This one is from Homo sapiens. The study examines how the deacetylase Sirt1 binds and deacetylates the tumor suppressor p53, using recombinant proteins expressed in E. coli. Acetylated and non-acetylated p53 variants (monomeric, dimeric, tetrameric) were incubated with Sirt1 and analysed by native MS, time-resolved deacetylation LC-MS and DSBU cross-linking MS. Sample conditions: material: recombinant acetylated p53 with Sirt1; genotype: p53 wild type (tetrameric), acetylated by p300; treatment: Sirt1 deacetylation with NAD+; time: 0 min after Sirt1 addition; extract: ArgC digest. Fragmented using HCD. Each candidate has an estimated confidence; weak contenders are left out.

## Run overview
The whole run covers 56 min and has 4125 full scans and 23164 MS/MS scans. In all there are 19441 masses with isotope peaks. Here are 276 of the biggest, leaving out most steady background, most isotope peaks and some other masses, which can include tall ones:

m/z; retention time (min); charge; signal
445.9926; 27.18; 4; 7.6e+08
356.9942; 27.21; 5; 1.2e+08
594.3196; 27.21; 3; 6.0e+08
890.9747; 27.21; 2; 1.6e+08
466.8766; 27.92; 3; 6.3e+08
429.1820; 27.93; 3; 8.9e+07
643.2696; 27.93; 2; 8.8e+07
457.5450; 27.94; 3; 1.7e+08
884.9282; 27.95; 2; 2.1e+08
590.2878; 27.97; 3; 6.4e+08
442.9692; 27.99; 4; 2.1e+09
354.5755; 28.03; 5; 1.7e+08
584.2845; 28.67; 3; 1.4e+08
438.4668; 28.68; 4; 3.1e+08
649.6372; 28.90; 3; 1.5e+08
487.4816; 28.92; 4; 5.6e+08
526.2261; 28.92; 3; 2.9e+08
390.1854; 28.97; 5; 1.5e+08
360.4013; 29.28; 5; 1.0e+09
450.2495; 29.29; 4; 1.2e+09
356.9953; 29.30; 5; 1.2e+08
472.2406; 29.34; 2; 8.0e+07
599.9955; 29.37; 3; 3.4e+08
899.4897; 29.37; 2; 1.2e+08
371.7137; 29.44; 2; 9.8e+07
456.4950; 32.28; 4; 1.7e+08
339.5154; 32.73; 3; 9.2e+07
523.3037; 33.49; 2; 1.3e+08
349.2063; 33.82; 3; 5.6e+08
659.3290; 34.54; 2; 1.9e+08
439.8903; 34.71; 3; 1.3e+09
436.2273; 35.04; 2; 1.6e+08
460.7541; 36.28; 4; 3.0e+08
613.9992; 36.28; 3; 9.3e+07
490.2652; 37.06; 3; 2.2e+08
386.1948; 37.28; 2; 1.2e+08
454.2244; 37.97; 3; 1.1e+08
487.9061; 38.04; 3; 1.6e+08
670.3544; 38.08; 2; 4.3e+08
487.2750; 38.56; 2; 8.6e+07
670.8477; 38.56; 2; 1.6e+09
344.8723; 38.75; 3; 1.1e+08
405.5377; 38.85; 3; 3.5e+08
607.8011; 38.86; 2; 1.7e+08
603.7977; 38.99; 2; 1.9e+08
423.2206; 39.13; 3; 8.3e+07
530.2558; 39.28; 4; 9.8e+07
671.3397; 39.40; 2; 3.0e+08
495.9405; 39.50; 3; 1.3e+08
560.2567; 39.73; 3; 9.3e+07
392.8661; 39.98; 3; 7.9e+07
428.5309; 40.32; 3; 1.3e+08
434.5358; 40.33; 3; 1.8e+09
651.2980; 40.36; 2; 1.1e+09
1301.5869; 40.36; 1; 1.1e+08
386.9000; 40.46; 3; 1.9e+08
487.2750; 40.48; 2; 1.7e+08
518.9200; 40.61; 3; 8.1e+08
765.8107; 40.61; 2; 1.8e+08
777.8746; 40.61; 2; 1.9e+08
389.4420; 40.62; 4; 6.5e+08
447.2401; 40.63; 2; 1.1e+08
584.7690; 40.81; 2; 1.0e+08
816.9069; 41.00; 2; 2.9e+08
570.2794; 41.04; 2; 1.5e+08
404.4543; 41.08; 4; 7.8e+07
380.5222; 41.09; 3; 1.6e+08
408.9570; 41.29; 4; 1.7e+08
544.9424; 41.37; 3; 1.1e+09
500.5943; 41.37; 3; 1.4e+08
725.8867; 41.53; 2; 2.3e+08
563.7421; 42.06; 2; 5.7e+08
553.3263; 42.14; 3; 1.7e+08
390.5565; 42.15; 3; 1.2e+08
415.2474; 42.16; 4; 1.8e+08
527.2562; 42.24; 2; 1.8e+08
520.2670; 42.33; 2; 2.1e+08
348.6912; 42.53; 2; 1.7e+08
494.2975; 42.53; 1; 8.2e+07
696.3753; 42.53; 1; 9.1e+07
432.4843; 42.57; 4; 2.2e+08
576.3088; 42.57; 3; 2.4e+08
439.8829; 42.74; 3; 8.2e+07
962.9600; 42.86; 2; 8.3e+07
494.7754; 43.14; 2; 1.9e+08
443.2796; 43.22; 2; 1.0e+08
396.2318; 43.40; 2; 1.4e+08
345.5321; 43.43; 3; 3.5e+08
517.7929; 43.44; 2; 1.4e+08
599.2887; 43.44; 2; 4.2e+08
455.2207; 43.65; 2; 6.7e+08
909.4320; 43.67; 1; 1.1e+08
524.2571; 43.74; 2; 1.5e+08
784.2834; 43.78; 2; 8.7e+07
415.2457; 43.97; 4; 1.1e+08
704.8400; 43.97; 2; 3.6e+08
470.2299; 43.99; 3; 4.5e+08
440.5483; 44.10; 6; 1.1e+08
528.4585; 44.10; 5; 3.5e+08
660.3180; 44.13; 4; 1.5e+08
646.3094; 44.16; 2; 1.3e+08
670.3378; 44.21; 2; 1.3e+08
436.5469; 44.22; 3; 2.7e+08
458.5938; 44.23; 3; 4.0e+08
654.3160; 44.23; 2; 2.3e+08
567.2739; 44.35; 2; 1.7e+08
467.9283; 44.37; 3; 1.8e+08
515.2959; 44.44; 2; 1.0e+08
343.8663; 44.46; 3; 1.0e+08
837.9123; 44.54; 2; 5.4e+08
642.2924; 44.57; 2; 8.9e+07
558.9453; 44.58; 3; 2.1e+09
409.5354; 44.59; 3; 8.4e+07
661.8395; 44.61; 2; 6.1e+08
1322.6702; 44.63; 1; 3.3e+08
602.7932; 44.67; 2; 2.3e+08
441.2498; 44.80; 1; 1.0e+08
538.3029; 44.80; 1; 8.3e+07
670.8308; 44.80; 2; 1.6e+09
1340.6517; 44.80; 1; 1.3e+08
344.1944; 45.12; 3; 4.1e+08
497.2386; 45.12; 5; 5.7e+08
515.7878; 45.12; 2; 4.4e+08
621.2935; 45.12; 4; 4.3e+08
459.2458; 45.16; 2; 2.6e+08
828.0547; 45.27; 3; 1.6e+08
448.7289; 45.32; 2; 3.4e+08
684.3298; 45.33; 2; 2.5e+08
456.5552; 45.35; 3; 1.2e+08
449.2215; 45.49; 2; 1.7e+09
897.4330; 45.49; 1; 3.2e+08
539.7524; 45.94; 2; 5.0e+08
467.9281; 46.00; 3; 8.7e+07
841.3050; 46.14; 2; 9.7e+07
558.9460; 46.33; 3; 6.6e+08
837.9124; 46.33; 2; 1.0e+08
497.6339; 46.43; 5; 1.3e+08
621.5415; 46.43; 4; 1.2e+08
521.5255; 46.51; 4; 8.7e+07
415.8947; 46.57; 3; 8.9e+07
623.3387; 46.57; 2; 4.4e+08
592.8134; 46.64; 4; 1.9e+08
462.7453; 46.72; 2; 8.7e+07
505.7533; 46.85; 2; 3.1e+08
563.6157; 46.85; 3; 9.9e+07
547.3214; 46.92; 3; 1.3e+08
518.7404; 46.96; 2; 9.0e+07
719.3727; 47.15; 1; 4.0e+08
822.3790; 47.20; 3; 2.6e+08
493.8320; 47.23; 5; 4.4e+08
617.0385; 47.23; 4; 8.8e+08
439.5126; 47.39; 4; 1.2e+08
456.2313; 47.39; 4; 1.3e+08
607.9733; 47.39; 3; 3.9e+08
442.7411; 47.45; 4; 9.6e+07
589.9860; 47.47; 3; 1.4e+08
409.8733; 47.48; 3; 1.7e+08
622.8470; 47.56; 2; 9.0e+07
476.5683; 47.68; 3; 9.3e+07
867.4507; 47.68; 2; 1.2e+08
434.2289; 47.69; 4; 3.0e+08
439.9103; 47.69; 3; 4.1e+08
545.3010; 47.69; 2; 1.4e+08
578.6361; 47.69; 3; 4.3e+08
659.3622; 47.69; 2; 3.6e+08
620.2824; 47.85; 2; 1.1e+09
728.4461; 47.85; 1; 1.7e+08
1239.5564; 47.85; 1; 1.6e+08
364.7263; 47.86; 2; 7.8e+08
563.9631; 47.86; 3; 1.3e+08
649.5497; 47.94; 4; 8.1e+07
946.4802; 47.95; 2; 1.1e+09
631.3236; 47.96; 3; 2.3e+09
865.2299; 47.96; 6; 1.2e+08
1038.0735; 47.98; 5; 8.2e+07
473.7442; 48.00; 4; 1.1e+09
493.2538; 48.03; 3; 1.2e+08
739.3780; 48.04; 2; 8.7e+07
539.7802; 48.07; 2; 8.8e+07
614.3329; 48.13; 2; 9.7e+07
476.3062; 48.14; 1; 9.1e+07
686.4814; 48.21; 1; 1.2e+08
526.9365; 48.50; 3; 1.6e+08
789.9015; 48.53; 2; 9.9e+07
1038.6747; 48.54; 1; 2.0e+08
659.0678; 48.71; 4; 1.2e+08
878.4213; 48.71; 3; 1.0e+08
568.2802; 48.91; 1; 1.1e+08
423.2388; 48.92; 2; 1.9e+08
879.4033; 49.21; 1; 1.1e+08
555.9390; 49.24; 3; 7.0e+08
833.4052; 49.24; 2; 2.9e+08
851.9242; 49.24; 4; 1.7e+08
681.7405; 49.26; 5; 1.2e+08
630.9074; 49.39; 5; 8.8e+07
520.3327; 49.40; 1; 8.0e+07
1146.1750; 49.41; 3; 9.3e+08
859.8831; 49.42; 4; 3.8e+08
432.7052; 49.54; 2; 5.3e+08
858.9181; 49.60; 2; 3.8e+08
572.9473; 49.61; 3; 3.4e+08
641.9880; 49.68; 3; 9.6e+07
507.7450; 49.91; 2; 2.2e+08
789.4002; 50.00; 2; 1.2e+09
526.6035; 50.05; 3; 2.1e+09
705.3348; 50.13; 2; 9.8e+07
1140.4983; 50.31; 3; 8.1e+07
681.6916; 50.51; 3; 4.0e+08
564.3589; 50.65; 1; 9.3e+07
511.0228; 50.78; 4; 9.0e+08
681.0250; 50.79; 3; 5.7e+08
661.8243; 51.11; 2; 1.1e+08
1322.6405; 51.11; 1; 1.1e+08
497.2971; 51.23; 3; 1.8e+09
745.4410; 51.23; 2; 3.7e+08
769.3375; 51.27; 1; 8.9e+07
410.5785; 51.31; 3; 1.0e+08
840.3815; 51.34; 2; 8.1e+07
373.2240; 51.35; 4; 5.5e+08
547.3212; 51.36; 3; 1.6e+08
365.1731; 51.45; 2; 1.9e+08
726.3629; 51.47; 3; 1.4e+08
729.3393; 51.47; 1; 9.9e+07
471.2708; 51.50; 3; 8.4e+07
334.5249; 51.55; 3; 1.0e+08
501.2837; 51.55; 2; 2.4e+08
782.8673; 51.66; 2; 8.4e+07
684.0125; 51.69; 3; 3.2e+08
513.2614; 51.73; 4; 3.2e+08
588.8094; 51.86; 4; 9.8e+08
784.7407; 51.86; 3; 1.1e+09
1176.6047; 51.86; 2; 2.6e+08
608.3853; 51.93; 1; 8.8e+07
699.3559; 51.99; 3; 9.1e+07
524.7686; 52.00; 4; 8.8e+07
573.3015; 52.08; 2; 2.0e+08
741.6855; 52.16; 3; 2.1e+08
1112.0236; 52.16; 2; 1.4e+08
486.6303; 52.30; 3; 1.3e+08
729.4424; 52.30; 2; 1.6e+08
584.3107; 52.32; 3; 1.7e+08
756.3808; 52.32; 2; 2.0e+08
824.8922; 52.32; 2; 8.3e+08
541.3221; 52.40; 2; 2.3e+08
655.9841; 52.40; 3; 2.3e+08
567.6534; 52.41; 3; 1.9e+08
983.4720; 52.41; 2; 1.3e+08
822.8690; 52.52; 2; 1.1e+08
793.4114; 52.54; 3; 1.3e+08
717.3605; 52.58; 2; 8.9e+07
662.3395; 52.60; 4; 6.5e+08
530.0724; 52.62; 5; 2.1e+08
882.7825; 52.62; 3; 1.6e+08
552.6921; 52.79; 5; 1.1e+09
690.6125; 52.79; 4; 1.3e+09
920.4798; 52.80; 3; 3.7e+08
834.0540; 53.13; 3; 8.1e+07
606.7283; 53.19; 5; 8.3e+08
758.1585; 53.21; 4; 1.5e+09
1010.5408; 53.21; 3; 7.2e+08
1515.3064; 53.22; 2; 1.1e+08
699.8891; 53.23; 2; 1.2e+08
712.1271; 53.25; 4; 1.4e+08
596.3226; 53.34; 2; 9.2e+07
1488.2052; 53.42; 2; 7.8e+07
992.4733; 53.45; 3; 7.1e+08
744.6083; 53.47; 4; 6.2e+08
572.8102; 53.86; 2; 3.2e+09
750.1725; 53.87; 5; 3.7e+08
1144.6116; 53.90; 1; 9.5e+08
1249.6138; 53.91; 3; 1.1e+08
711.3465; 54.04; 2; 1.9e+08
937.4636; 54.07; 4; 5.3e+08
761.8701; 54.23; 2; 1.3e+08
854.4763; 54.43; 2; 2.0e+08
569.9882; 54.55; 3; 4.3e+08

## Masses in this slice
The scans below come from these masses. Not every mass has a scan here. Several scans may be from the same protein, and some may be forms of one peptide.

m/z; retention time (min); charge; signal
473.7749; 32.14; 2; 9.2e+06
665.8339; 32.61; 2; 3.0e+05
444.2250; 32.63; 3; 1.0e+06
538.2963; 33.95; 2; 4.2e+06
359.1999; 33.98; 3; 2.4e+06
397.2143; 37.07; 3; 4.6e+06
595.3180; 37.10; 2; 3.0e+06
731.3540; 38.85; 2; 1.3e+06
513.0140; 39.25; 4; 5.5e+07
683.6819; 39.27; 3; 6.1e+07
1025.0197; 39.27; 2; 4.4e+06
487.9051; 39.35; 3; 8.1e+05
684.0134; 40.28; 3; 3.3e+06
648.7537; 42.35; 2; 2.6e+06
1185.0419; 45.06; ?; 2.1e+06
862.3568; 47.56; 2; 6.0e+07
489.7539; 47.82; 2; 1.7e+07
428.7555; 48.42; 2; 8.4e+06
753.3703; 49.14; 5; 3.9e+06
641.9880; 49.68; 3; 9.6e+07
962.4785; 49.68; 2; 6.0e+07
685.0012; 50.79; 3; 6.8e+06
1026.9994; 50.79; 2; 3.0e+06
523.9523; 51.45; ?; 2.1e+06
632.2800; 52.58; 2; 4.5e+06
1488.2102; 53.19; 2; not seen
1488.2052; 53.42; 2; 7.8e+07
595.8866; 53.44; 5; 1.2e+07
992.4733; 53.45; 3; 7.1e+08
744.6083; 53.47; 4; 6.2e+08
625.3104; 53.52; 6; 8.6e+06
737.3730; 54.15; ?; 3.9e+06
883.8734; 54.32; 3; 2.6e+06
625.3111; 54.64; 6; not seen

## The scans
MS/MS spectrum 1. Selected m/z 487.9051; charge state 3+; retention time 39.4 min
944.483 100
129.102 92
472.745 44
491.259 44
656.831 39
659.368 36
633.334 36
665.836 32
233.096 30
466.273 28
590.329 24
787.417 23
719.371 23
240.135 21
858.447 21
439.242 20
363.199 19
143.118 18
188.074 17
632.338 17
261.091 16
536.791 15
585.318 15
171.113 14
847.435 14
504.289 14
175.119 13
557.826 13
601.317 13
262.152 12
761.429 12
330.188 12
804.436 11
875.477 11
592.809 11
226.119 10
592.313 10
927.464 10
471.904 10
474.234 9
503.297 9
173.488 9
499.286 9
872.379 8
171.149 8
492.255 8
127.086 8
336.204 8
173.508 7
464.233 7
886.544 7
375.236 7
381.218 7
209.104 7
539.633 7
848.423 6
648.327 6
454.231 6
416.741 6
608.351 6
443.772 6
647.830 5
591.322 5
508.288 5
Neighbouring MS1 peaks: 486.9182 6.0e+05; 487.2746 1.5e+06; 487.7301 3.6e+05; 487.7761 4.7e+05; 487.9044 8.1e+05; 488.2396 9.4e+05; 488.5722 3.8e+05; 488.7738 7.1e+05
Candidate: MEEKPQEVQTSR
Reliability: 99%
From: NAD-dependent protein deacetylase sirtuin-1 (SIRT1, Q96EB6)
Peak assignments: 175.119 y1, 226.119 internal PQ, 233.096 a2, 261.091 b2, 262.152 y2, 363.199 y3, 454.231 internal PQEV, 464.233 y8-NH3++, 472.745 y8++, 474.234 y4-NH3, 491.259 y4, 536.791 y9++, 590.329 y5, 592.313 y10-H2O++, 601.317 y10++, 656.831 y11-H2O++, 665.836 y11++, 719.371 y6, 847.435 y7, 872.379 b7, 927.464 y8-NH3, 944.483 y8

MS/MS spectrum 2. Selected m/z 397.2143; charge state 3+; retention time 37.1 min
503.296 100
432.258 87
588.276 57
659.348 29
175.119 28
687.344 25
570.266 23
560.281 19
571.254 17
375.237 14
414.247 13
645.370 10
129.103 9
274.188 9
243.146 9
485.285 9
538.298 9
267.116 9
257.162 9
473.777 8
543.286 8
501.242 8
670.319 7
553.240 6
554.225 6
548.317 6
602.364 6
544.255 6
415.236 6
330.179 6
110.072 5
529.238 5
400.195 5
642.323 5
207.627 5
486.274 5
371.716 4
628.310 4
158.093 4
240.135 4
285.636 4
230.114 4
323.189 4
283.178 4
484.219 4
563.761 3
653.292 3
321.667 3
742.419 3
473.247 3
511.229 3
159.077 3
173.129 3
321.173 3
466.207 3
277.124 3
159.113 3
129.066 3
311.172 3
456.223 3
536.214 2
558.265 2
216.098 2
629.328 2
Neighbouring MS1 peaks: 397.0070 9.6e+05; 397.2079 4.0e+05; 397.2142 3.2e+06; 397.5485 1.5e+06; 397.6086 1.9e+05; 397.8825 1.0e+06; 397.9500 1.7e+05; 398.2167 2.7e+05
Candidate: NERTSVAGTVR
Reliability: 99%
From: NAD-dependent protein deacetylase sirtuin-1 (SIRT1, Q96EB6)
Peak assignments: 129.066 internal AG, 158.093 y1-NH3, 159.077 internal GT, 175.119 y1, 207.627 y4-H2O++, 216.098 a2, 230.114 internal AGT, 243.146 y5-H2O++, 257.162 y2-NH3, 274.188 y2, 285.636 b5-H2O++, 375.237 y3, 400.195 b3, 414.247 y4-H2O, 415.236 y4-NH3, 432.258 y4, 473.247 a4, 473.777 y9++, 484.219 b4-NH3, 485.285 y5-H2O, 486.274 y5-NH3, 501.242 b4, 503.296 y5, 538.298 y10++, 560.281 a5, 570.266 b5-H2O, 571.254 b5-NH3, 588.276 b5, 602.364 y6, 659.348 a6, 670.319 b6-NH3, 687.344 b6

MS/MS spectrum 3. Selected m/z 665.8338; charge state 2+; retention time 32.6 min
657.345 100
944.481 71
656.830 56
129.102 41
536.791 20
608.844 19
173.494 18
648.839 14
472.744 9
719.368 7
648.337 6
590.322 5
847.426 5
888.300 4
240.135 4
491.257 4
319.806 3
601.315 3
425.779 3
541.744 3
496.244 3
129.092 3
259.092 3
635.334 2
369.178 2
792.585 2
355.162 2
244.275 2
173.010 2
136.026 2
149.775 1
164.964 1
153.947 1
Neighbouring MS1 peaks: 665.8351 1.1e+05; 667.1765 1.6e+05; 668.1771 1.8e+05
Relative to scan 1, this peptide measures about 131.04 Da lighter. Shared peaks include scan 1's y4, y5, y6, y7, y8, y8++, y9++ and y10++.
Candidate: EEKPQEVQTSR
Reliability: 99%
From: NAD-dependent protein deacetylase sirtuin-1 (SIRT1, Q96EB6)
Peak assignments: 259.092 b2, 355.162 internal PQE, 369.178 b3-H2O, 472.744 y8++, 491.257 y4, 536.791 y9++, 590.322 y5, 601.315 y10++, 656.830 precursor-H2O++, 719.368 y6, 847.426 y7, 944.481 y8

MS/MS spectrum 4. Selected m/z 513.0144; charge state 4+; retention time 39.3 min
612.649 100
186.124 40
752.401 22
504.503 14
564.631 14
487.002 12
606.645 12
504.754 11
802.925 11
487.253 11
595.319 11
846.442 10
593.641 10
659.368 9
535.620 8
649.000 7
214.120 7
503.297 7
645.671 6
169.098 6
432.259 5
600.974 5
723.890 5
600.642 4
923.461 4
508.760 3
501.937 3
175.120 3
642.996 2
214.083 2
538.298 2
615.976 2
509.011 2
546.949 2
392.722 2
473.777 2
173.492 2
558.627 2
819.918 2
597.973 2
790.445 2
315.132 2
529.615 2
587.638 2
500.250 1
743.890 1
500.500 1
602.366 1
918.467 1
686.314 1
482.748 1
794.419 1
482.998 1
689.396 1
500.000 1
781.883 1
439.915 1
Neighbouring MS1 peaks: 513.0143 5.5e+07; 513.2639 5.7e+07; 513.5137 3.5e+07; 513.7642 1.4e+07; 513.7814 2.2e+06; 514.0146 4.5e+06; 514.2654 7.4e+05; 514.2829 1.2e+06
Compared with scan 2, this peptide measures about 859.41 Da heavier. Shared peaks include scan 2's y1, y4, y5, y6, y9++ and y10++.
Candidate: NVGSSTGEKNERTSVAGTVR
Reliability: 99%
From: NAD-dependent protein deacetylase sirtuin-1 (SIRT1, Q96EB6)
Peak assignments: 175.120 y1, 186.124 a2, 214.120 b2, 432.259 y4, 439.915 y12+++, 473.777 y9++, 501.937 y14+++, 503.297 y5, 508.760 precursor-NH3++++, 509.011 precursor-NH3++++ isotope, 535.620 y15+++, 538.298 y10++, 564.631 y16+++, 593.641 y17+++, 595.319 y11++, 602.366 y6, 612.649 y18+++, 645.671 y19+++, 659.368 y12++, 689.396 y7, 723.890 y13++, 743.890 y14-NH3++, 752.401 y14++, 790.445 y8, 794.419 y15-NH3++, 802.925 y15++, 846.442 y16++, 918.467 y18++

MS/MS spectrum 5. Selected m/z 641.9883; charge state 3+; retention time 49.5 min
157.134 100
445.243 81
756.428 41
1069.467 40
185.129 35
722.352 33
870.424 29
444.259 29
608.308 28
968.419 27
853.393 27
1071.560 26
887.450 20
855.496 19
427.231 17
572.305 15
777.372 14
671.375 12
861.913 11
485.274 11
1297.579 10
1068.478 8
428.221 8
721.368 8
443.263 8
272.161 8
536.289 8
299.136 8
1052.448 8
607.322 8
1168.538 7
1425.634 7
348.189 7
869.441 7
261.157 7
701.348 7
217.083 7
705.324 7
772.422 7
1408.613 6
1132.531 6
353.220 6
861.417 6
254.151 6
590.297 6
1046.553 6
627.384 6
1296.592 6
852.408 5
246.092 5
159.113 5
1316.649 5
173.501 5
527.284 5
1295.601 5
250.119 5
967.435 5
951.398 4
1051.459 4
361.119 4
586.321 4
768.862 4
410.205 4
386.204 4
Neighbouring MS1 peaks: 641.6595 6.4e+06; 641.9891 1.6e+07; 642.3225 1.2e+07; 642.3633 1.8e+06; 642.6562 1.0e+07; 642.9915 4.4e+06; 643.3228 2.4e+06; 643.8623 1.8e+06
Candidate: AISVKQEVTDMNYPSNK
Reliability: 99%
From: NAD-dependent protein deacetylase sirtuin-1 (SIRT1, Q96EB6)
Peak assignments: 157.134 a2, 185.129 b2, 217.083 internal TD, 246.092 internal MN, 254.151 b3-H2O, 261.157 y2, 272.161 b3, 299.136 internal PSN, 348.189 y3, 353.220 b4-H2O, 361.119 internal DMN, 386.204 internal KQE, 427.231 y4-H2O, 428.221 y4-NH3, 443.263 internal SVKQ, 445.243 y4, 485.274 internal VKQE, 527.284 b10-H2O++, 536.289 b10++, 590.297 y5-H2O, 608.308 y5, 627.384 b6, 705.324 y6-NH3, 722.352 y6, 756.428 b7, 768.862 y13-NH3++, 777.372 y13++, 853.393 y7, 855.496 b8, 861.417 y15-H2O++, 861.913 y15-NH3++, 870.424 y15++, 951.398 y8-NH3, 968.419 y8, 1051.459 y9-H2O, 1052.448 y9-NH3, 1069.467 y9, 1071.560 b10, 1168.538 y10, 1297.579 y11, 1316.649 b12, 1408.613 y12-NH3, 1425.634 y12

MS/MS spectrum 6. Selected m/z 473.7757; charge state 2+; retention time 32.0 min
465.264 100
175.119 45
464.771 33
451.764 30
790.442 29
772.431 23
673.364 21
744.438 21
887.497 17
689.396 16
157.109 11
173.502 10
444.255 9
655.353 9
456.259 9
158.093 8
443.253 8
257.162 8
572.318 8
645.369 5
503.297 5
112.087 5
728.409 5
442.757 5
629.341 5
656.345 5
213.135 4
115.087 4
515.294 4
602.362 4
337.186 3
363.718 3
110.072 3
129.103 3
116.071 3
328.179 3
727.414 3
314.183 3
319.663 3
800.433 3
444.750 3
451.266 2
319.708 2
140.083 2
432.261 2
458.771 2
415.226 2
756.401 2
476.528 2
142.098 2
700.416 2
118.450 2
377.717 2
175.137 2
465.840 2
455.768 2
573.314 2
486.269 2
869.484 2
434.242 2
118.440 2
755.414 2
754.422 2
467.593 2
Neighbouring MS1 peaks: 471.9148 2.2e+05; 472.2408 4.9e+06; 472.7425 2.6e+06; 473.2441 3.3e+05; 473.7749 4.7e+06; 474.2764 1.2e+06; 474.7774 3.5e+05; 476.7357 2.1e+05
Against scan 2, this peptide measures about 243.08 Da lighter. Shared peaks include scan 2's y1, y4, y5 and y6. Moved by the same mass: that scan's b6 to 444.255 (b4 here).
Candidate: RTSVAGTVR
Reliability: 99%
From: NAD-dependent protein deacetylase sirtuin-1 (SIRT1, Q96EB6)
Peak assignments: 112.087 Imm-R-NH3, 157.109 y1-H2O, 158.093 y1-NH3, 175.119 y1, 257.162 y2-NH3, 328.179 b7-H2O++, 337.186 b7++, 377.717 b8-H2O++, 415.226 y4-NH3, 432.261 y4, 444.255 b4, 464.771 precursor-H2O++, 465.264 precursor-NH3++, 486.269 y5-NH3, 503.297 y5, 515.294 b5, 572.318 b6, 602.362 y6, 645.369 a7, 655.353 b7-H2O, 656.345 b7-NH3, 673.364 b7, 689.396 y7, 744.438 a8, 754.422 b8-H2O, 755.414 b8-NH3, 772.431 b8, 790.442 y8

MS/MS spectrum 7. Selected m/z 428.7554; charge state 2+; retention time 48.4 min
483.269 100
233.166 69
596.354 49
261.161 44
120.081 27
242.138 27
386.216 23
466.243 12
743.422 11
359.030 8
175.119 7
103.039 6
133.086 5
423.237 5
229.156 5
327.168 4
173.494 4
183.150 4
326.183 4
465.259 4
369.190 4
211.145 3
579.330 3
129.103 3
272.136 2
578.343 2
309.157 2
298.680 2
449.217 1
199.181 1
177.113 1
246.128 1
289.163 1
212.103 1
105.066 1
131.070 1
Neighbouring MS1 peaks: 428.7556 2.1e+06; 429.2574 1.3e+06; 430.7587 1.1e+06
Candidate: LFLPPNR
Reliability: 99%
From: NAD-dependent protein deacetylase sirtuin-1 (SIRT1, Q96EB6)
Peak assignments: 120.081 Imm-F, 175.119 y1, 183.150 internal LP-CO, 211.145 internal LP, 212.103 internal PN, 233.166 a2, 242.138 y4++, 261.161 b2, 272.136 y2-NH3, 289.163 y2, 298.680 y5++, 309.157 internal PPN, 369.190 y3-NH3, 386.216 y3, 465.259 y4-H2O, 466.243 y4-NH3, 483.269 y4, 579.330 y5-NH3, 596.354 y5, 743.422 y6

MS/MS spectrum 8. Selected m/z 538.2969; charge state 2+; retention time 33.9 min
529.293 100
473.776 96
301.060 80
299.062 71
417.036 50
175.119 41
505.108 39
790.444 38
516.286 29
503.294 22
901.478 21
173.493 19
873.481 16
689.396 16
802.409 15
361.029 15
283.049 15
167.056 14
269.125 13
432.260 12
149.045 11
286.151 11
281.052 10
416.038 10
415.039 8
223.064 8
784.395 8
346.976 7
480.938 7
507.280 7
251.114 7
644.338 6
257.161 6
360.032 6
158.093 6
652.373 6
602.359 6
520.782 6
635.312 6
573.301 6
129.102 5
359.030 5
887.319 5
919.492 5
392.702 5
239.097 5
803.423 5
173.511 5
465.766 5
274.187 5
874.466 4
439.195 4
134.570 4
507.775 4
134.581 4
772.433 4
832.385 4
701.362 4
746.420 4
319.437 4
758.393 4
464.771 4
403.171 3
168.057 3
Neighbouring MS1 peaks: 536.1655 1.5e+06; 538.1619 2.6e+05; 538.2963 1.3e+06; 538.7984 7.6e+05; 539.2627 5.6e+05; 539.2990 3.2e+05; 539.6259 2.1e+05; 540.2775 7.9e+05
Compared with scan 2, this peptide measures about 114.04 Da lighter. Shared peaks include scan 2's y1, y2, y4, y5, y6 and y9++. Shifted by that mass: scan 2's b3 to 286.151 (b2 here), b6 to 573.301 (b5 here).
Candidate: ERTSVAGTVR
Reliability: 99%
From: NAD-dependent protein deacetylase sirtuin-1 (SIRT1, Q96EB6)
Peak assignments: 158.093 y1-NH3, 175.119 y1, 257.161 y2-NH3, 269.125 b2-NH3, 274.187 y2, 286.151 b2, 392.702 b8-H2O++, 432.260 y4, 464.771 y9-H2O++, 473.776 y9++, 503.294 y5, 529.293 precursor-H2O++, 573.301 b5, 602.359 y6, 644.338 b6, 689.396 y7, 701.362 b7, 772.433 y8-H2O, 784.395 b8-H2O, 790.444 y8, 802.409 b8, 873.481 a9, 901.478 b9

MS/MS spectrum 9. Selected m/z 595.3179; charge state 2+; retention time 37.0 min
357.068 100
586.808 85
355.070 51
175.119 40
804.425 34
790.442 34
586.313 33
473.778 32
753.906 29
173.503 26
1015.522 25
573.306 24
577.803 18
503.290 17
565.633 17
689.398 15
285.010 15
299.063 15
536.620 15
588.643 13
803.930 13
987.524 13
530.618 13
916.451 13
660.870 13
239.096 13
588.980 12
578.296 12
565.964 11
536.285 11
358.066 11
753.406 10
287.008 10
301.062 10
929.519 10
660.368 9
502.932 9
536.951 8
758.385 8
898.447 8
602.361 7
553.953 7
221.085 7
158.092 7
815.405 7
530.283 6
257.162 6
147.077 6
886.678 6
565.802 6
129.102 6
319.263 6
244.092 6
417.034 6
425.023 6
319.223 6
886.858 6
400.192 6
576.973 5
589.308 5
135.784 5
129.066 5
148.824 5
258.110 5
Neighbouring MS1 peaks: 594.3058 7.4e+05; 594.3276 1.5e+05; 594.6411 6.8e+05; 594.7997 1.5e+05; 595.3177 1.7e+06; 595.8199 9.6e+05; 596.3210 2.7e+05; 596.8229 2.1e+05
Same neutral mass as scan 2, at another charge and at about the same time. Recurring here: that scan's b3, y1, y5, y6 and y9++.
Candidate: NERTSVAGTVR
Reliability: 99%
From: NAD-dependent protein deacetylase sirtuin-1 (SIRT1, Q96EB6)
Peak assignments: 158.092 y1-NH3, 175.119 y1, 244.092 b2, 257.162 y2-NH3, 400.192 b3, 473.778 y9++, 503.290 y5, 586.313 precursor-H2O++, 586.808 precursor-NH3++, 602.361 y6, 689.398 y7, 758.385 b7, 790.442 y8, 815.405 b8, 898.447 b9-H2O, 916.451 b9, 929.519 y9-NH3, 987.524 a10, 1015.522 b10

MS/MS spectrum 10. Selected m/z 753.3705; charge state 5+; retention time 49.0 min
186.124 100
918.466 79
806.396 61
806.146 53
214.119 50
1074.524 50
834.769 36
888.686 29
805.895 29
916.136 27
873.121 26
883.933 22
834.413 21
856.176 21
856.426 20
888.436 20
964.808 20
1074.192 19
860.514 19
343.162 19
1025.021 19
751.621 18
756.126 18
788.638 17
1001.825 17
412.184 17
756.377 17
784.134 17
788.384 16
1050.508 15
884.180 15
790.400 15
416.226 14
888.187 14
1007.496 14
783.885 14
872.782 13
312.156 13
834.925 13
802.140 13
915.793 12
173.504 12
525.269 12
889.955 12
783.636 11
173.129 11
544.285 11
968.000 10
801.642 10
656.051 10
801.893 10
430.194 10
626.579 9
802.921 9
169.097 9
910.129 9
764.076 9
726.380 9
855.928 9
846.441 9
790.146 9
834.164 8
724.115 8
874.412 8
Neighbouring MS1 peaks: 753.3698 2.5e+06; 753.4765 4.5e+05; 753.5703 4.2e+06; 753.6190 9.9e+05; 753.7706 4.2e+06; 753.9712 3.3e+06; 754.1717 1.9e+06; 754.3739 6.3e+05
Compared with scan 4, this peptide measures about 1713.79 Da heavier. Recurring here: that scan's b2, y15++, y16++ and y18++.
Candidate: NVESIAEQM[Oxidation]ENPDLKNVGSSTGEKNERTSVAGTVR
Reliability: 98%
From: NAD-dependent protein deacetylase sirtuin-1 (SIRT1, Q96EB6)
Peak assignments: 186.124 a2, 214.119 b2, 343.162 b3, 412.184 b4-H2O, 430.194 b4, 525.269 b5-H2O, 726.380 y21+++, 764.076 y22+++, 802.921 y15++, 834.769 y24+++, 846.441 y16++, 872.782 y25+++, 873.121 y25+++ isotope, 889.955 y17++, 915.793 y26+++, 916.136 y26+++ isotope, 918.466 y18++, 964.808 y27+++, 968.000 y19++, 1007.496 y28+++, 1025.021 y20++, 1050.508 y29+++, 1074.192 y30+++, 1074.524 y30+++ isotope

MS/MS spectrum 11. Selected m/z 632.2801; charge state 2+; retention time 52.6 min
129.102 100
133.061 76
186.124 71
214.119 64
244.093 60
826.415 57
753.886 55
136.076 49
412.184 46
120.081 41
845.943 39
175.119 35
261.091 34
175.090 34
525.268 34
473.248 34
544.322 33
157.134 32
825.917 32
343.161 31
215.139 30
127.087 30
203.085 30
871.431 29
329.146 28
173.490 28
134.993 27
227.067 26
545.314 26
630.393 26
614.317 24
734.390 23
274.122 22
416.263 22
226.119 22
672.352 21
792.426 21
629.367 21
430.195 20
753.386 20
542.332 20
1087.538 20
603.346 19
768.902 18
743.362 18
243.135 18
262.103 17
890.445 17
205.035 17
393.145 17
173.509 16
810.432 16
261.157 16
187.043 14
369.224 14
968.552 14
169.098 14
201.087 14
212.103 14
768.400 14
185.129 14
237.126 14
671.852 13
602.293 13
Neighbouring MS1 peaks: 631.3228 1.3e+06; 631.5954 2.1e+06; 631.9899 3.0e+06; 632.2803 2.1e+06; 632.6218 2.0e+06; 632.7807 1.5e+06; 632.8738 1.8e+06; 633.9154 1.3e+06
Compared with scan 10, this peptide measures about 2499.27 Da lighter. Shared peaks include that scan's b2, b3 and b4.
Candidate: NVESIAEQMEN
Reliability: 99%
From: NAD-dependent protein deacetylase sirtuin-1 (SIRT1, Q96EB6)
Peak assignments: 133.061 y1, 186.124 a2, 214.119 b2, 244.093 y2-H2O, 262.103 y2, 329.146 internal AEQ, 343.161 b3, 393.145 y3, 412.184 b4-H2O, 430.195 b4, 525.268 b5-H2O, 614.317 b6, 743.362 b7, 871.431 b8

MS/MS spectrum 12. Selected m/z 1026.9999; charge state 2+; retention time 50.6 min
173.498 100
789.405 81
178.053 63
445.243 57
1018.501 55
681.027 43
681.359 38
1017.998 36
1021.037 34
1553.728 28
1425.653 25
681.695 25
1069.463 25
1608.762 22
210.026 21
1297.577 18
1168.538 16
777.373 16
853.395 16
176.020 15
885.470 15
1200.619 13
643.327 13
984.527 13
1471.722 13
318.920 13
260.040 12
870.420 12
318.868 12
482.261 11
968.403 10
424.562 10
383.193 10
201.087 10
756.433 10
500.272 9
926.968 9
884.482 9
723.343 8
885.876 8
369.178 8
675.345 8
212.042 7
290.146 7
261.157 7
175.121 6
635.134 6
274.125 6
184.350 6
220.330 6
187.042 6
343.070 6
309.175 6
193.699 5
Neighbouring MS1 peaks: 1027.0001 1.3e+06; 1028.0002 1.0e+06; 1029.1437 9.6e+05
Compared with scan 5, the neutral mass is about 129.04 Da heavier. The peaks in common include that scan's y7, y8, y9, y10, y11, y12, y13++ and y15++. Moved by the same mass: that scan's b6 to 756.433 (b7 here), b7 to 885.470 (b8 here), b8 to 984.527 (b9 here), b10 to 1200.619 (b11 here).
Candidate: EAISVKQEVTDMNYPSNK
Reliability: 99%
From: NAD-dependent protein deacetylase sirtuin-1 (SIRT1, Q96EB6)
Peak assignments: 201.087 b2, 261.157 y2, 383.193 b4-H2O, 445.243 y4, 482.261 b5-H2O, 500.272 b5, 723.343 b13++, 756.433 b7, 777.373 y13++, 853.395 y7, 870.420 y15++, 885.470 b8, 926.968 y16++, 968.403 y8, 984.527 b9, 1017.998 precursor-H2O++, 1018.501 precursor-NH3++, 1069.463 y9, 1168.538 y10, 1200.619 b11, 1297.577 y11, 1425.653 y12, 1553.728 y13, 1608.762 b14

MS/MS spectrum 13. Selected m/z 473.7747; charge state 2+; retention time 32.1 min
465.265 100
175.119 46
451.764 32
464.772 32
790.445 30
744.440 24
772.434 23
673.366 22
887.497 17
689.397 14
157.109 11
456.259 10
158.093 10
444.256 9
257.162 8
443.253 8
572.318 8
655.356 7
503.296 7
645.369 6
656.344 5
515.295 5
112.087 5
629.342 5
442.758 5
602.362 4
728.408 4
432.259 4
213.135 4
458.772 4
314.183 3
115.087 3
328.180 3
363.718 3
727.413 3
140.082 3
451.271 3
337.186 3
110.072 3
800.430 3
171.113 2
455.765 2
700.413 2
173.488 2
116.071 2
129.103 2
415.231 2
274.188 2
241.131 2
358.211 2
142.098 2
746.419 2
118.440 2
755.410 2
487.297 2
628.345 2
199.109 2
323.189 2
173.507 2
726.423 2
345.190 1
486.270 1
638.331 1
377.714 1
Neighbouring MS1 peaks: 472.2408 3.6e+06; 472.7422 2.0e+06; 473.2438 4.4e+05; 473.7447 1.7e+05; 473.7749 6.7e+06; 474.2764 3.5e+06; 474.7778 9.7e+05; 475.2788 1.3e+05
The same precursor as scan 6 and at about the same time. Recurring here: scan 6's b7++, b8, y1, y4, y5, y6, y7 and y8.
Candidate: RTSVAGTVR
Reliability: 99%
From: NAD-dependent protein deacetylase sirtuin-1 (SIRT1, Q96EB6)
Peak assignments: 112.087 Imm-R-NH3, 157.109 y1-H2O, 158.093 y1-NH3, 171.113 internal VA, 175.119 y1, 241.131 b2-NH3, 257.162 y2-NH3, 274.188 y2, 328.180 b7-H2O++, 337.186 b7++, 345.190 b3, 358.211 y3-NH3, 377.714 b8-H2O++, 415.231 y4-NH3, 432.259 y4, 444.256 b4, 464.772 precursor-H2O++, 465.265 precursor-NH3++, 486.270 y5-NH3, 487.297 a5, 503.296 y5, 515.295 b5, 572.318 b6, 602.362 y6, 645.369 a7, 655.356 b7-H2O, 656.344 b7-NH3, 673.366 b7, 689.397 y7, 744.440 a8, 755.410 b8-NH3, 772.434 b8, 790.445 y8

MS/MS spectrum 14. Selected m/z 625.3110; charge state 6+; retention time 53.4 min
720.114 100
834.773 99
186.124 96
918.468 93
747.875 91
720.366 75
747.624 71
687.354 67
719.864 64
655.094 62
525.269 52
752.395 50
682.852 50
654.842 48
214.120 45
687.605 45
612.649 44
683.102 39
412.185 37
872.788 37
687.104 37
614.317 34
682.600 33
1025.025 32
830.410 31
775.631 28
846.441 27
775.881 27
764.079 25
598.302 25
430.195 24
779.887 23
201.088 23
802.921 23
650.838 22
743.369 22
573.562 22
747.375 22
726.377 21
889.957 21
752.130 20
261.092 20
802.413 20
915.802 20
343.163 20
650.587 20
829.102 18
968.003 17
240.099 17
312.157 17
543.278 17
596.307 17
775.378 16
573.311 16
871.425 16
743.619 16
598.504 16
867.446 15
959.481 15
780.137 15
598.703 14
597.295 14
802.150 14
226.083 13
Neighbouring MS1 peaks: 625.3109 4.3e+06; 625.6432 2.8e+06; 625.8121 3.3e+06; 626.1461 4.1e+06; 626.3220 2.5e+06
Relative to scan 10, this peptide measures about 15.99 Da lighter. The peaks in common include that scan's y18++, y19++, y20++, y21+++, y22+++, y24+++, y25+++ and y26+++. Shifted by that mass, divided by the ion's charge: scan 10's y27+++ to 959.481.
Candidate: NVESIAEQMENPDLKNVGSSTGEKNERTSVAGTVR
Reliability: 99%
From: NAD-dependent protein deacetylase sirtuin-1 (SIRT1, Q96EB6)
Peak assignments: 186.124 a2, 201.088 internal AE, 214.120 b2, 261.092 internal ME, 343.163 b3, 412.185 b4-H2O, 430.195 b4, 525.269 b5-H2O, 543.278 b5, 596.307 b6-H2O, 597.295 b6-NH3, 612.649 y18+++, 614.317 b6, 726.377 y21+++, 752.395 y14++, 764.079 y22+++, 802.921 y15++, 834.773 y24+++, 846.441 y16++, 871.425 b8, 872.788 y25+++, 889.957 y17++, 915.802 y26+++, 918.468 y18++, 959.481 y27+++, 968.003 y19++, 1025.025 y20++

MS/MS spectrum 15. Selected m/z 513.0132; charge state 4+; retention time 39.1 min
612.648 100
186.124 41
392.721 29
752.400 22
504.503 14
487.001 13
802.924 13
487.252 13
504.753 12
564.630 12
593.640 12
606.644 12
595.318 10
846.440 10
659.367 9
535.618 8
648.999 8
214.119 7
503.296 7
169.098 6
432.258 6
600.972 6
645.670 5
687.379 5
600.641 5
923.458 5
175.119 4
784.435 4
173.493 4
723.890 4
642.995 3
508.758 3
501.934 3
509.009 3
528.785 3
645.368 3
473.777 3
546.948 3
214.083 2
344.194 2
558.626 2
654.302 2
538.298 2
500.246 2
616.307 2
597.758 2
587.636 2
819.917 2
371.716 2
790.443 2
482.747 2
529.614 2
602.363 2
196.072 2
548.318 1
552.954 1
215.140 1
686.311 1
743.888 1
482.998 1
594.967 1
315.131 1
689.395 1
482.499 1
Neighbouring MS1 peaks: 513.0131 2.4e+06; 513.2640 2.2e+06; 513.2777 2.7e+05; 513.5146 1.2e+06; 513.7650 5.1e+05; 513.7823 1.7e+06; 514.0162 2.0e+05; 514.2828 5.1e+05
Same precursor as scan 4 and at about the same time. Recurring here: scan 4's y14+++, y15++, y15+++, y16++, y16+++, y17+++, y18+++ and y19+++.
Candidate: NVGSSTGEKNERTSVAGTVR
Reliability: 99%
From: NAD-dependent protein deacetylase sirtuin-1 (SIRT1, Q96EB6)
Peak assignments: 175.119 y1, 186.124 a2, 214.119 b2, 432.258 y4, 473.777 y9++, 501.934 y14+++, 503.296 y5, 508.758 precursor-NH3++++, 509.009 precursor-NH3++++ isotope, 535.618 y15+++, 538.298 y10++, 564.630 y16+++, 593.640 y17+++, 595.318 y11++, 602.363 y6, 612.648 y18+++, 645.670 y19+++, 659.367 y12++, 689.395 y7, 723.890 y13++, 743.888 y14-NH3++, 752.400 y14++, 790.443 y8, 802.924 y15++, 846.440 y16++

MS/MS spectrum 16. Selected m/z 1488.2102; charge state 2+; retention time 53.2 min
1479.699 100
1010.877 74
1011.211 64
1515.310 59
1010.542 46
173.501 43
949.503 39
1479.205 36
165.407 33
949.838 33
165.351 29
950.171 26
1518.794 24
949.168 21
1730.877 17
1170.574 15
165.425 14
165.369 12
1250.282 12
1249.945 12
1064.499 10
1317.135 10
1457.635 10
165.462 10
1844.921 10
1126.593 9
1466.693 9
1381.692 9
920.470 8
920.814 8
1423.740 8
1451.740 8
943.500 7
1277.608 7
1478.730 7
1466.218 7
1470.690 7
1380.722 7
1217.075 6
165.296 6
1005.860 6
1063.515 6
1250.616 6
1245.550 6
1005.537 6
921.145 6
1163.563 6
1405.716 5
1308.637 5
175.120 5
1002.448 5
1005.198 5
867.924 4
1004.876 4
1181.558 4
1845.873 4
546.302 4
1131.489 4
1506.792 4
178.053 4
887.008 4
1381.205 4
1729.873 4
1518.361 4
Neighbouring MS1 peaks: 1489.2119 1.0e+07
Candidate: NVESIAEQMENPDLKNVGSSTGEKNER
Reliability: 99%
From: NAD-dependent protein deacetylase sirtuin-1 (SIRT1, Q96EB6)
Peak assignments: 175.120 y1, 546.302 y4, 1064.499 y10, 1163.563 y11, 1181.558 y21++, 1217.075 y22++, 1245.550 b11, 1277.608 y12, 1317.135 y24++, 1405.716 y13, 1457.635 b13, 1479.205 precursor-H2O++, 1479.699 precursor-NH3++, 1518.794 y14, 1730.877 y16, 1844.921 y17

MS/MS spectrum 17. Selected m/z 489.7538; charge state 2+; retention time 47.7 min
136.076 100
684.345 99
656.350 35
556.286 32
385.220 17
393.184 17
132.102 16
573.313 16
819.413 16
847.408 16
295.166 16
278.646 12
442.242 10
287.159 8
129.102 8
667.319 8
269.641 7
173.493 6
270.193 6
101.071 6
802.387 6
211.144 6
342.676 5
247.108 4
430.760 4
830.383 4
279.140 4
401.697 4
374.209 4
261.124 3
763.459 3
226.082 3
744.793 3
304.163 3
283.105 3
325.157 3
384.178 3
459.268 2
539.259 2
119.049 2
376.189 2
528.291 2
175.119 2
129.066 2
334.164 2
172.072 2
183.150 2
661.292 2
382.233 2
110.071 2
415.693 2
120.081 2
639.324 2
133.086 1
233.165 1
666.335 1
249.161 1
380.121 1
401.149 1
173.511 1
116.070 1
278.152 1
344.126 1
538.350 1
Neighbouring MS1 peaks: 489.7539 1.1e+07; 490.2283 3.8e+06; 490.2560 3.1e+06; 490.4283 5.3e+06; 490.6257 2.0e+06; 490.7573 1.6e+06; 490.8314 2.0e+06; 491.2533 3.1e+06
Candidate: RLDGNQYL
Reliability: 99%
From: NAD-dependent protein deacetylase sirtuin-1 (SIRT1, Q96EB6)
Peak assignments: 101.071 Imm-Q, 132.102 y1, 136.076 Imm-Y, 172.072 internal GN, 269.641 b5-H2O++, 270.193 b2, 278.646 b5++, 295.166 y2, 334.164 b6-NH3++, 342.676 b6++, 385.220 b3, 415.693 b7-NH3++, 442.242 b4, 528.291 a5, 539.259 b5-NH3, 556.286 b5, 656.350 a6, 666.335 b6-H2O, 667.319 b6-NH3, 684.345 b6, 819.413 a7, 830.383 b7-NH3, 847.408 b7

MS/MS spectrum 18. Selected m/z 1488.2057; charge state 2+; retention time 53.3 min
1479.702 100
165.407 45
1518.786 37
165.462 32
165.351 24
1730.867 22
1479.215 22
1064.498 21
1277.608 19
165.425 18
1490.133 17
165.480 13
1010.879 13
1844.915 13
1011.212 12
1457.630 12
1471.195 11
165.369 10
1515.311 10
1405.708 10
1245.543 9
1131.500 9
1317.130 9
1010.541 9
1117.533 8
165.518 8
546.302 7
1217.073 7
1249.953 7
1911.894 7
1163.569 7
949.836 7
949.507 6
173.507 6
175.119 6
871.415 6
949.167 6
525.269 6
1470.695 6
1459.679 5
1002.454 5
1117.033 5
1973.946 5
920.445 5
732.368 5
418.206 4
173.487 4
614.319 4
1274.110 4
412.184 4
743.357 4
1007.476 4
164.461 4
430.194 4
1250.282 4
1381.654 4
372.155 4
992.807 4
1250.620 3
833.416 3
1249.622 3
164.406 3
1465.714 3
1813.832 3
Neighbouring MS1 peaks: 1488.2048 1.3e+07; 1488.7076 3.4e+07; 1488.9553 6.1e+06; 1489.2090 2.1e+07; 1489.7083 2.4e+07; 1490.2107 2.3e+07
Same precursor as scan 16 and at about the same time. Recurring here: scan 16's y11, y12, y13, y14, y16, y17, y22++ and y24++.
Candidate: NVESIAEQMENPDLKNVGSSTGEKNER
Reliability: 99%
From: NAD-dependent protein deacetylase sirtuin-1 (SIRT1, Q96EB6)
Peak assignments: 175.119 y1, 412.184 b4-H2O, 418.206 y3, 430.194 b4, 525.269 b5-H2O, 546.302 y4, 614.319 b6, 732.368 y6, 743.357 b7, 833.416 y7, 871.415 b8, 920.445 y8, 1002.454 b9, 1007.476 y9, 1064.498 y10, 1117.033 y20++, 1117.533 y20++ isotope, 1131.500 b10, 1163.569 y11, 1217.073 y22++, 1245.543 b11, 1277.608 y12, 1317.130 y24++, 1381.654 y25++, 1405.708 y13, 1457.630 b13, 1479.215 precursor-H2O++, 1479.702 precursor-NH3++, 1518.786 y14, 1730.867 y16, 1844.915 y17, 1911.894 b17, 1973.946 y18

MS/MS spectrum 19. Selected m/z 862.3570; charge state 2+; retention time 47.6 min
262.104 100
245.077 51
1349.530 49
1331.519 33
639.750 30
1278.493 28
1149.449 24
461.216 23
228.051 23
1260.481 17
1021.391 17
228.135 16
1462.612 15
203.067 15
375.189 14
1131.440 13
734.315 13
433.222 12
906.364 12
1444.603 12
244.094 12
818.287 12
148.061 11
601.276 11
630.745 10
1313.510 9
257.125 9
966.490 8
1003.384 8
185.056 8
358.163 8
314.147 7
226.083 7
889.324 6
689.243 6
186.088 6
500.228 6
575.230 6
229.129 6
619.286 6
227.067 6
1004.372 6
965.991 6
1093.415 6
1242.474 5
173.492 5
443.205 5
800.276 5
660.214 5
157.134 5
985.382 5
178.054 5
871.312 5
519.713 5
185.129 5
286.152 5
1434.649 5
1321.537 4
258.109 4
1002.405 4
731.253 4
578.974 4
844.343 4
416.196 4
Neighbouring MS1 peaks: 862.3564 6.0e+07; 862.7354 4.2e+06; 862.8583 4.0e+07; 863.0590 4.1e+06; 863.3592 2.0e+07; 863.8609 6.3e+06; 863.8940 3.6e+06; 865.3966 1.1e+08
Candidate: AGGAGFGTDGDDQEAINE
Reliability: 99%
From: NAD-dependent protein deacetylase sirtuin-1 (SIRT1, Q96EB6)
Peak assignments: 148.061 y1, 157.134 internal AI-CO, 185.129 internal AI, 186.088 b3, 228.135 internal IN, 229.129 a4, 244.094 y2-H2O, 245.077 y2-NH3, 257.125 b4, 258.109 internal QE, 262.104 y2, 286.152 a5, 314.147 b5, 358.163 y3-NH3, 375.189 y3, 433.222 a6, 443.205 b6-H2O, 461.216 b6, 500.228 b7-H2O, 601.276 b8-H2O, 619.286 b8, 734.315 b9, 906.364 b11, 1003.384 b12-H2O, 1021.391 b12, 1131.440 b13-H2O, 1149.449 b13, 1260.481 b14-H2O, 1278.493 b14, 1321.537 a15, 1331.519 b15-H2O, 1349.530 b15, 1444.603 b16-H2O, 1462.612 b16

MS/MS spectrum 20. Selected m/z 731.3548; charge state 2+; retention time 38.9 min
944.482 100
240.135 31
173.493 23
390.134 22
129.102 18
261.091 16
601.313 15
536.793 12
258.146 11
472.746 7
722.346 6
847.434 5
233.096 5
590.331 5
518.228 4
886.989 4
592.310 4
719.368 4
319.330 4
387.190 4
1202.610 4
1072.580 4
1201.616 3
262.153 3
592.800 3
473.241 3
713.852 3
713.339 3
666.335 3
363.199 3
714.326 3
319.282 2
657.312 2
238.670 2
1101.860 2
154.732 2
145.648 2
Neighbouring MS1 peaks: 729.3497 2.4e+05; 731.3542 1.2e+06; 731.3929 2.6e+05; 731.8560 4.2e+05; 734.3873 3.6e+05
Same neutral mass as scan 1, at another charge and at about the same time. Recurring here: that scan's y3, y5, y6, y7, y8, y8++, y9++ and y10++.
Candidate: MEEKPQEVQTSR
Reliability: 99%
From: NAD-dependent protein deacetylase sirtuin-1 (SIRT1, Q96EB6)
Peak assignments: 233.096 a2, 240.135 internal EK-H2O, 258.146 internal EK, 261.091 b2, 262.153 y2, 363.199 y3, 387.190 internal EEK, 390.134 b3, 472.746 y8++, 473.241 y4-H2O, 518.228 b4, 536.793 y9++, 590.331 y5, 592.310 y10-H2O++, 592.800 y10-NH3++, 601.313 y10++, 657.312 y11-NH3++, 719.368 y6, 722.346 precursor-H2O++, 847.434 y7, 944.482 y8, 1072.580 y9, 1201.616 y10, 1202.610 y10 isotope

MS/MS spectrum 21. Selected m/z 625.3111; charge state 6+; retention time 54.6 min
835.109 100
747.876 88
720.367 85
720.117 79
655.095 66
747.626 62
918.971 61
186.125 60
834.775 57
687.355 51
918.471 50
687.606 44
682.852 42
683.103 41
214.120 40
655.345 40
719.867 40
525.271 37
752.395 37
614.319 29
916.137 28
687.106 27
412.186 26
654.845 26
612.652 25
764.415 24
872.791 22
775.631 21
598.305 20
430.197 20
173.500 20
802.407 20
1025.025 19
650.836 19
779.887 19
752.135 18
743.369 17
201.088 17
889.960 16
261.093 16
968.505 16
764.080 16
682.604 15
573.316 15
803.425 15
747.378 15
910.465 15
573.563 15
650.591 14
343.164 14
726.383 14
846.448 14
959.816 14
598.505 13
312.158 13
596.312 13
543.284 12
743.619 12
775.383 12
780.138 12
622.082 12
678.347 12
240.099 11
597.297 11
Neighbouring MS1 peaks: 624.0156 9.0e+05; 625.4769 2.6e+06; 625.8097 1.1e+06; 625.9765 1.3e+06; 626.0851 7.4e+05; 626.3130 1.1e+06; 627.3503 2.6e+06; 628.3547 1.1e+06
Same precursor as scan 14. Recurring here: that scan's y17++, y18++, y18+++, y20++, y21+++, y22+++, y24+++ and y25+++.
Candidate: NVESIAEQMENPDLKNVGSSTGEKNERTSVAGTVR
Reliability: 90%
From: NAD-dependent protein deacetylase sirtuin-1 (SIRT1, Q96EB6)
Peak assignments: 186.125 a2, 214.120 b2, 343.164 b3, 412.186 b4-H2O, 430.197 b4, 525.271 b5-H2O, 543.284 b5, 596.312 b6-H2O, 597.297 b6-NH3, 612.652 y18+++, 614.319 b6, 726.383 y21+++, 743.369 b7, 752.395 y14++, 764.080 y22+++, 764.415 y22+++ isotope, 834.775 y24+++, 835.109 y24+++ isotope, 846.448 y16++, 872.791 y25+++, 889.960 y17++, 918.471 y18++, 918.971 y18++ isotope, 1025.025 y20++

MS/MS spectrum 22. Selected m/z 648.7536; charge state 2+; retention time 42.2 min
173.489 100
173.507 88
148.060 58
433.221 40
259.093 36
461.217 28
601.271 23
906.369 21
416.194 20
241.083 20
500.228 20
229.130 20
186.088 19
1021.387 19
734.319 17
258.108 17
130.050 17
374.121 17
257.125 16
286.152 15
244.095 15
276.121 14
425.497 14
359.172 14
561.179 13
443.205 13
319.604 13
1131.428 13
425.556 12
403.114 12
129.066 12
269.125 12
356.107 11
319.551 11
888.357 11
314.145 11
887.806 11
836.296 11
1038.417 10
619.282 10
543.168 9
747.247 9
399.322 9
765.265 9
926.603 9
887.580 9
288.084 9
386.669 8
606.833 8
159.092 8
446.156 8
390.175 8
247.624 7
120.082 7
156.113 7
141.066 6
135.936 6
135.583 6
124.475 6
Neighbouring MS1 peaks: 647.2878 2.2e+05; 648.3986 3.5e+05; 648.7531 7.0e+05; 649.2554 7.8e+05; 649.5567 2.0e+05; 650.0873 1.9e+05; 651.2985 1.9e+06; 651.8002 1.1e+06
Against scan 19, this peptide measures about 427.21 Da lighter. Shared peaks include scan 19's b4, b5, b6, b8, b9, b11, b12 and y1.
Candidate: AGGAGFGTDGDDQE
Reliability: 99%
From: NAD-dependent protein deacetylase sirtuin-1 (SIRT1, Q96EB6)
Peak assignments: 120.082 Imm-F, 129.066 b2, 130.050 y1-H2O, 148.060 y1, 186.088 b3, 229.130 a4, 244.095 internal DQ, 257.125 b4, 258.108 y2-H2O, 259.093 y2-NH3, 276.121 y2, 286.152 a5, 288.084 internal DGD, 314.145 b5, 374.121 y3-NH3, 403.114 internal DGDD, 433.221 a6, 443.205 b6-H2O, 461.217 b6, 500.228 b7-H2O, 601.271 b8-H2O, 619.282 b8, 734.319 b9, 836.296 y8, 888.357 b11-H2O, 906.369 b11, 1021.387 b12, 1131.428 b13-H2O

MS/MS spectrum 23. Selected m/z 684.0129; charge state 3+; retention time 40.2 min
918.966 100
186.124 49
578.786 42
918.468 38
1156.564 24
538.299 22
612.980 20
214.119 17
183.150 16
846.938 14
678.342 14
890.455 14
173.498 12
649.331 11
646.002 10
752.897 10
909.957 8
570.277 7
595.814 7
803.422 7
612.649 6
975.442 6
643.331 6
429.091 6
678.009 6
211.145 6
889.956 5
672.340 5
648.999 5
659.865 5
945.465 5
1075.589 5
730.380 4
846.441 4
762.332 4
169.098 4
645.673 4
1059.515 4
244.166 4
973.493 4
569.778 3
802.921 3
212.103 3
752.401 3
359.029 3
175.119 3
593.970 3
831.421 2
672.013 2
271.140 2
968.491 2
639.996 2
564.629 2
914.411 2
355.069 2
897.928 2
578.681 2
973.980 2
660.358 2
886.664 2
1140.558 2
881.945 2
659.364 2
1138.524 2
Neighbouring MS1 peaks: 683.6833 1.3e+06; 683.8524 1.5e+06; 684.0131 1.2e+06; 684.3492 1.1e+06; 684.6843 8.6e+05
Relative to scan 4, the neutral mass is about 0.99 Da heavier. Shared peaks include that scan's b2, y1 and y10++. Moved by the same mass, divided by the ion's charge: that scan's y11++ to 595.814, y12++ to 659.865, y14++ to 752.897, y15++ to 803.422, y16++ to 846.938.
Candidate: NVGSSTGEKN[Deamidated]ERTSVAGTVR
Reliability: 99%
From: NAD-dependent protein deacetylase sirtuin-1 (SIRT1, Q96EB6)
Peak assignments: 175.119 y1, 186.124 a2, 214.119 b2, 271.140 b3, 538.299 y10++, 593.970 y17+++, 595.814 y11++, 612.980 y18+++, 646.002 y19+++, 659.865 y12++, 678.009 precursor-H2O+++, 678.342 precursor-NH3+++, 752.897 y14++, 803.422 y15++, 846.938 y16++, 881.945 y17-NH3++, 890.455 y17++, 909.957 y18-H2O++, 918.966 y18++, 968.491 y19++, 975.442 b10, 1075.589 y10

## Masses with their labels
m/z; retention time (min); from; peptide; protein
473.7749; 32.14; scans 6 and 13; RTSVAGTVR; SIRT1
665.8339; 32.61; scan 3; EEKPQEVQTSR; SIRT1
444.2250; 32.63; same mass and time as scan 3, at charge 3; EEKPQEVQTSR; SIRT1
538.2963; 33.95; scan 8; ERTSVAGTVR; SIRT1
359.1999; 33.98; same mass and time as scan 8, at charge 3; ERTSVAGTVR; SIRT1
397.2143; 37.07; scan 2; NERTSVAGTVR; SIRT1
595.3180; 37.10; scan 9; NERTSVAGTVR; SIRT1
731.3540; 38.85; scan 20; MEEKPQEVQTSR; SIRT1
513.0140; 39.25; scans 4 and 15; NVGSSTGEKNERTSVAGTVR; SIRT1
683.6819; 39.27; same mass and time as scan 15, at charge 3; NVGSSTGEKNERTSVAGTVR; SIRT1
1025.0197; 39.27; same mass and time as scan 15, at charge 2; NVGSSTGEKNERTSVAGTVR; SIRT1
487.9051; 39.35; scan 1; MEEKPQEVQTSR; SIRT1
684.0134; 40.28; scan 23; NVGSSTGEKN[Deamidated]ERTSVAGTVR; SIRT1
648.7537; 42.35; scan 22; AGGAGFGTDGDDQE; SIRT1
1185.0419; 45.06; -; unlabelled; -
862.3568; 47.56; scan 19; AGGAGFGTDGDDQEAINE; SIRT1
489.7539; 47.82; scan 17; RLDGNQYL; SIRT1
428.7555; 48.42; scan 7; LFLPPNR; SIRT1
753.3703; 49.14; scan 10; NVESIAEQM[Oxidation]ENPDLKNVGSSTGEKNERTSVAGTVR; SIRT1
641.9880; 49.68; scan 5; AISVKQEVTDMNYPSNK; SIRT1
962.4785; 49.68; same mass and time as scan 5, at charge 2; AISVKQEVTDMNYPSNK; SIRT1
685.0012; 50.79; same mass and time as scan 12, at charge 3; EAISVKQEVTDMNYPSNK; SIRT1
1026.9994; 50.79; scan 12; EAISVKQEVTDMNYPSNK; SIRT1
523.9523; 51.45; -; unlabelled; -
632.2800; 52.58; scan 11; NVESIAEQMEN; SIRT1
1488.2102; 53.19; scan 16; NVESIAEQMENPDLKNVGSSTGEKNER; SIRT1
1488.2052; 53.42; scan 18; NVESIAEQMENPDLKNVGSSTGEKNER; SIRT1
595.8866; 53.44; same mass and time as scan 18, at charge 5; NVESIAEQMENPDLKNVGSSTGEKNER; SIRT1
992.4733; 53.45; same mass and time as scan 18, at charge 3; NVESIAEQMENPDLKNVGSSTGEKNER; SIRT1
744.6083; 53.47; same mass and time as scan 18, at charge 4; NVESIAEQMENPDLKNVGSSTGEKNER; SIRT1
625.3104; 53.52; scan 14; NVESIAEQMENPDLKNVGSSTGEKNERTSVAGTVR; SIRT1
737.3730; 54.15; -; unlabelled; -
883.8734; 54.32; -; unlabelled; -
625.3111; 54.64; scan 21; NVESIAEQMENPDLKNVGSSTGEKNERTSVAGTVR; SIRT1

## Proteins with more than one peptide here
- Scans 1, 2, 3, 4, 5, 6, 7, 8, 9, 10, 11, 12, 13, 14, 15, 16, 17, 18, 19, 20, 21, 22 and 23: 15 peptides of NAD-dependent protein deacetylase sirtuin-1 (SIRT1, Q96EB6). These scans cover residues 575-621, 636-649 and 712-746 of its 747 residues.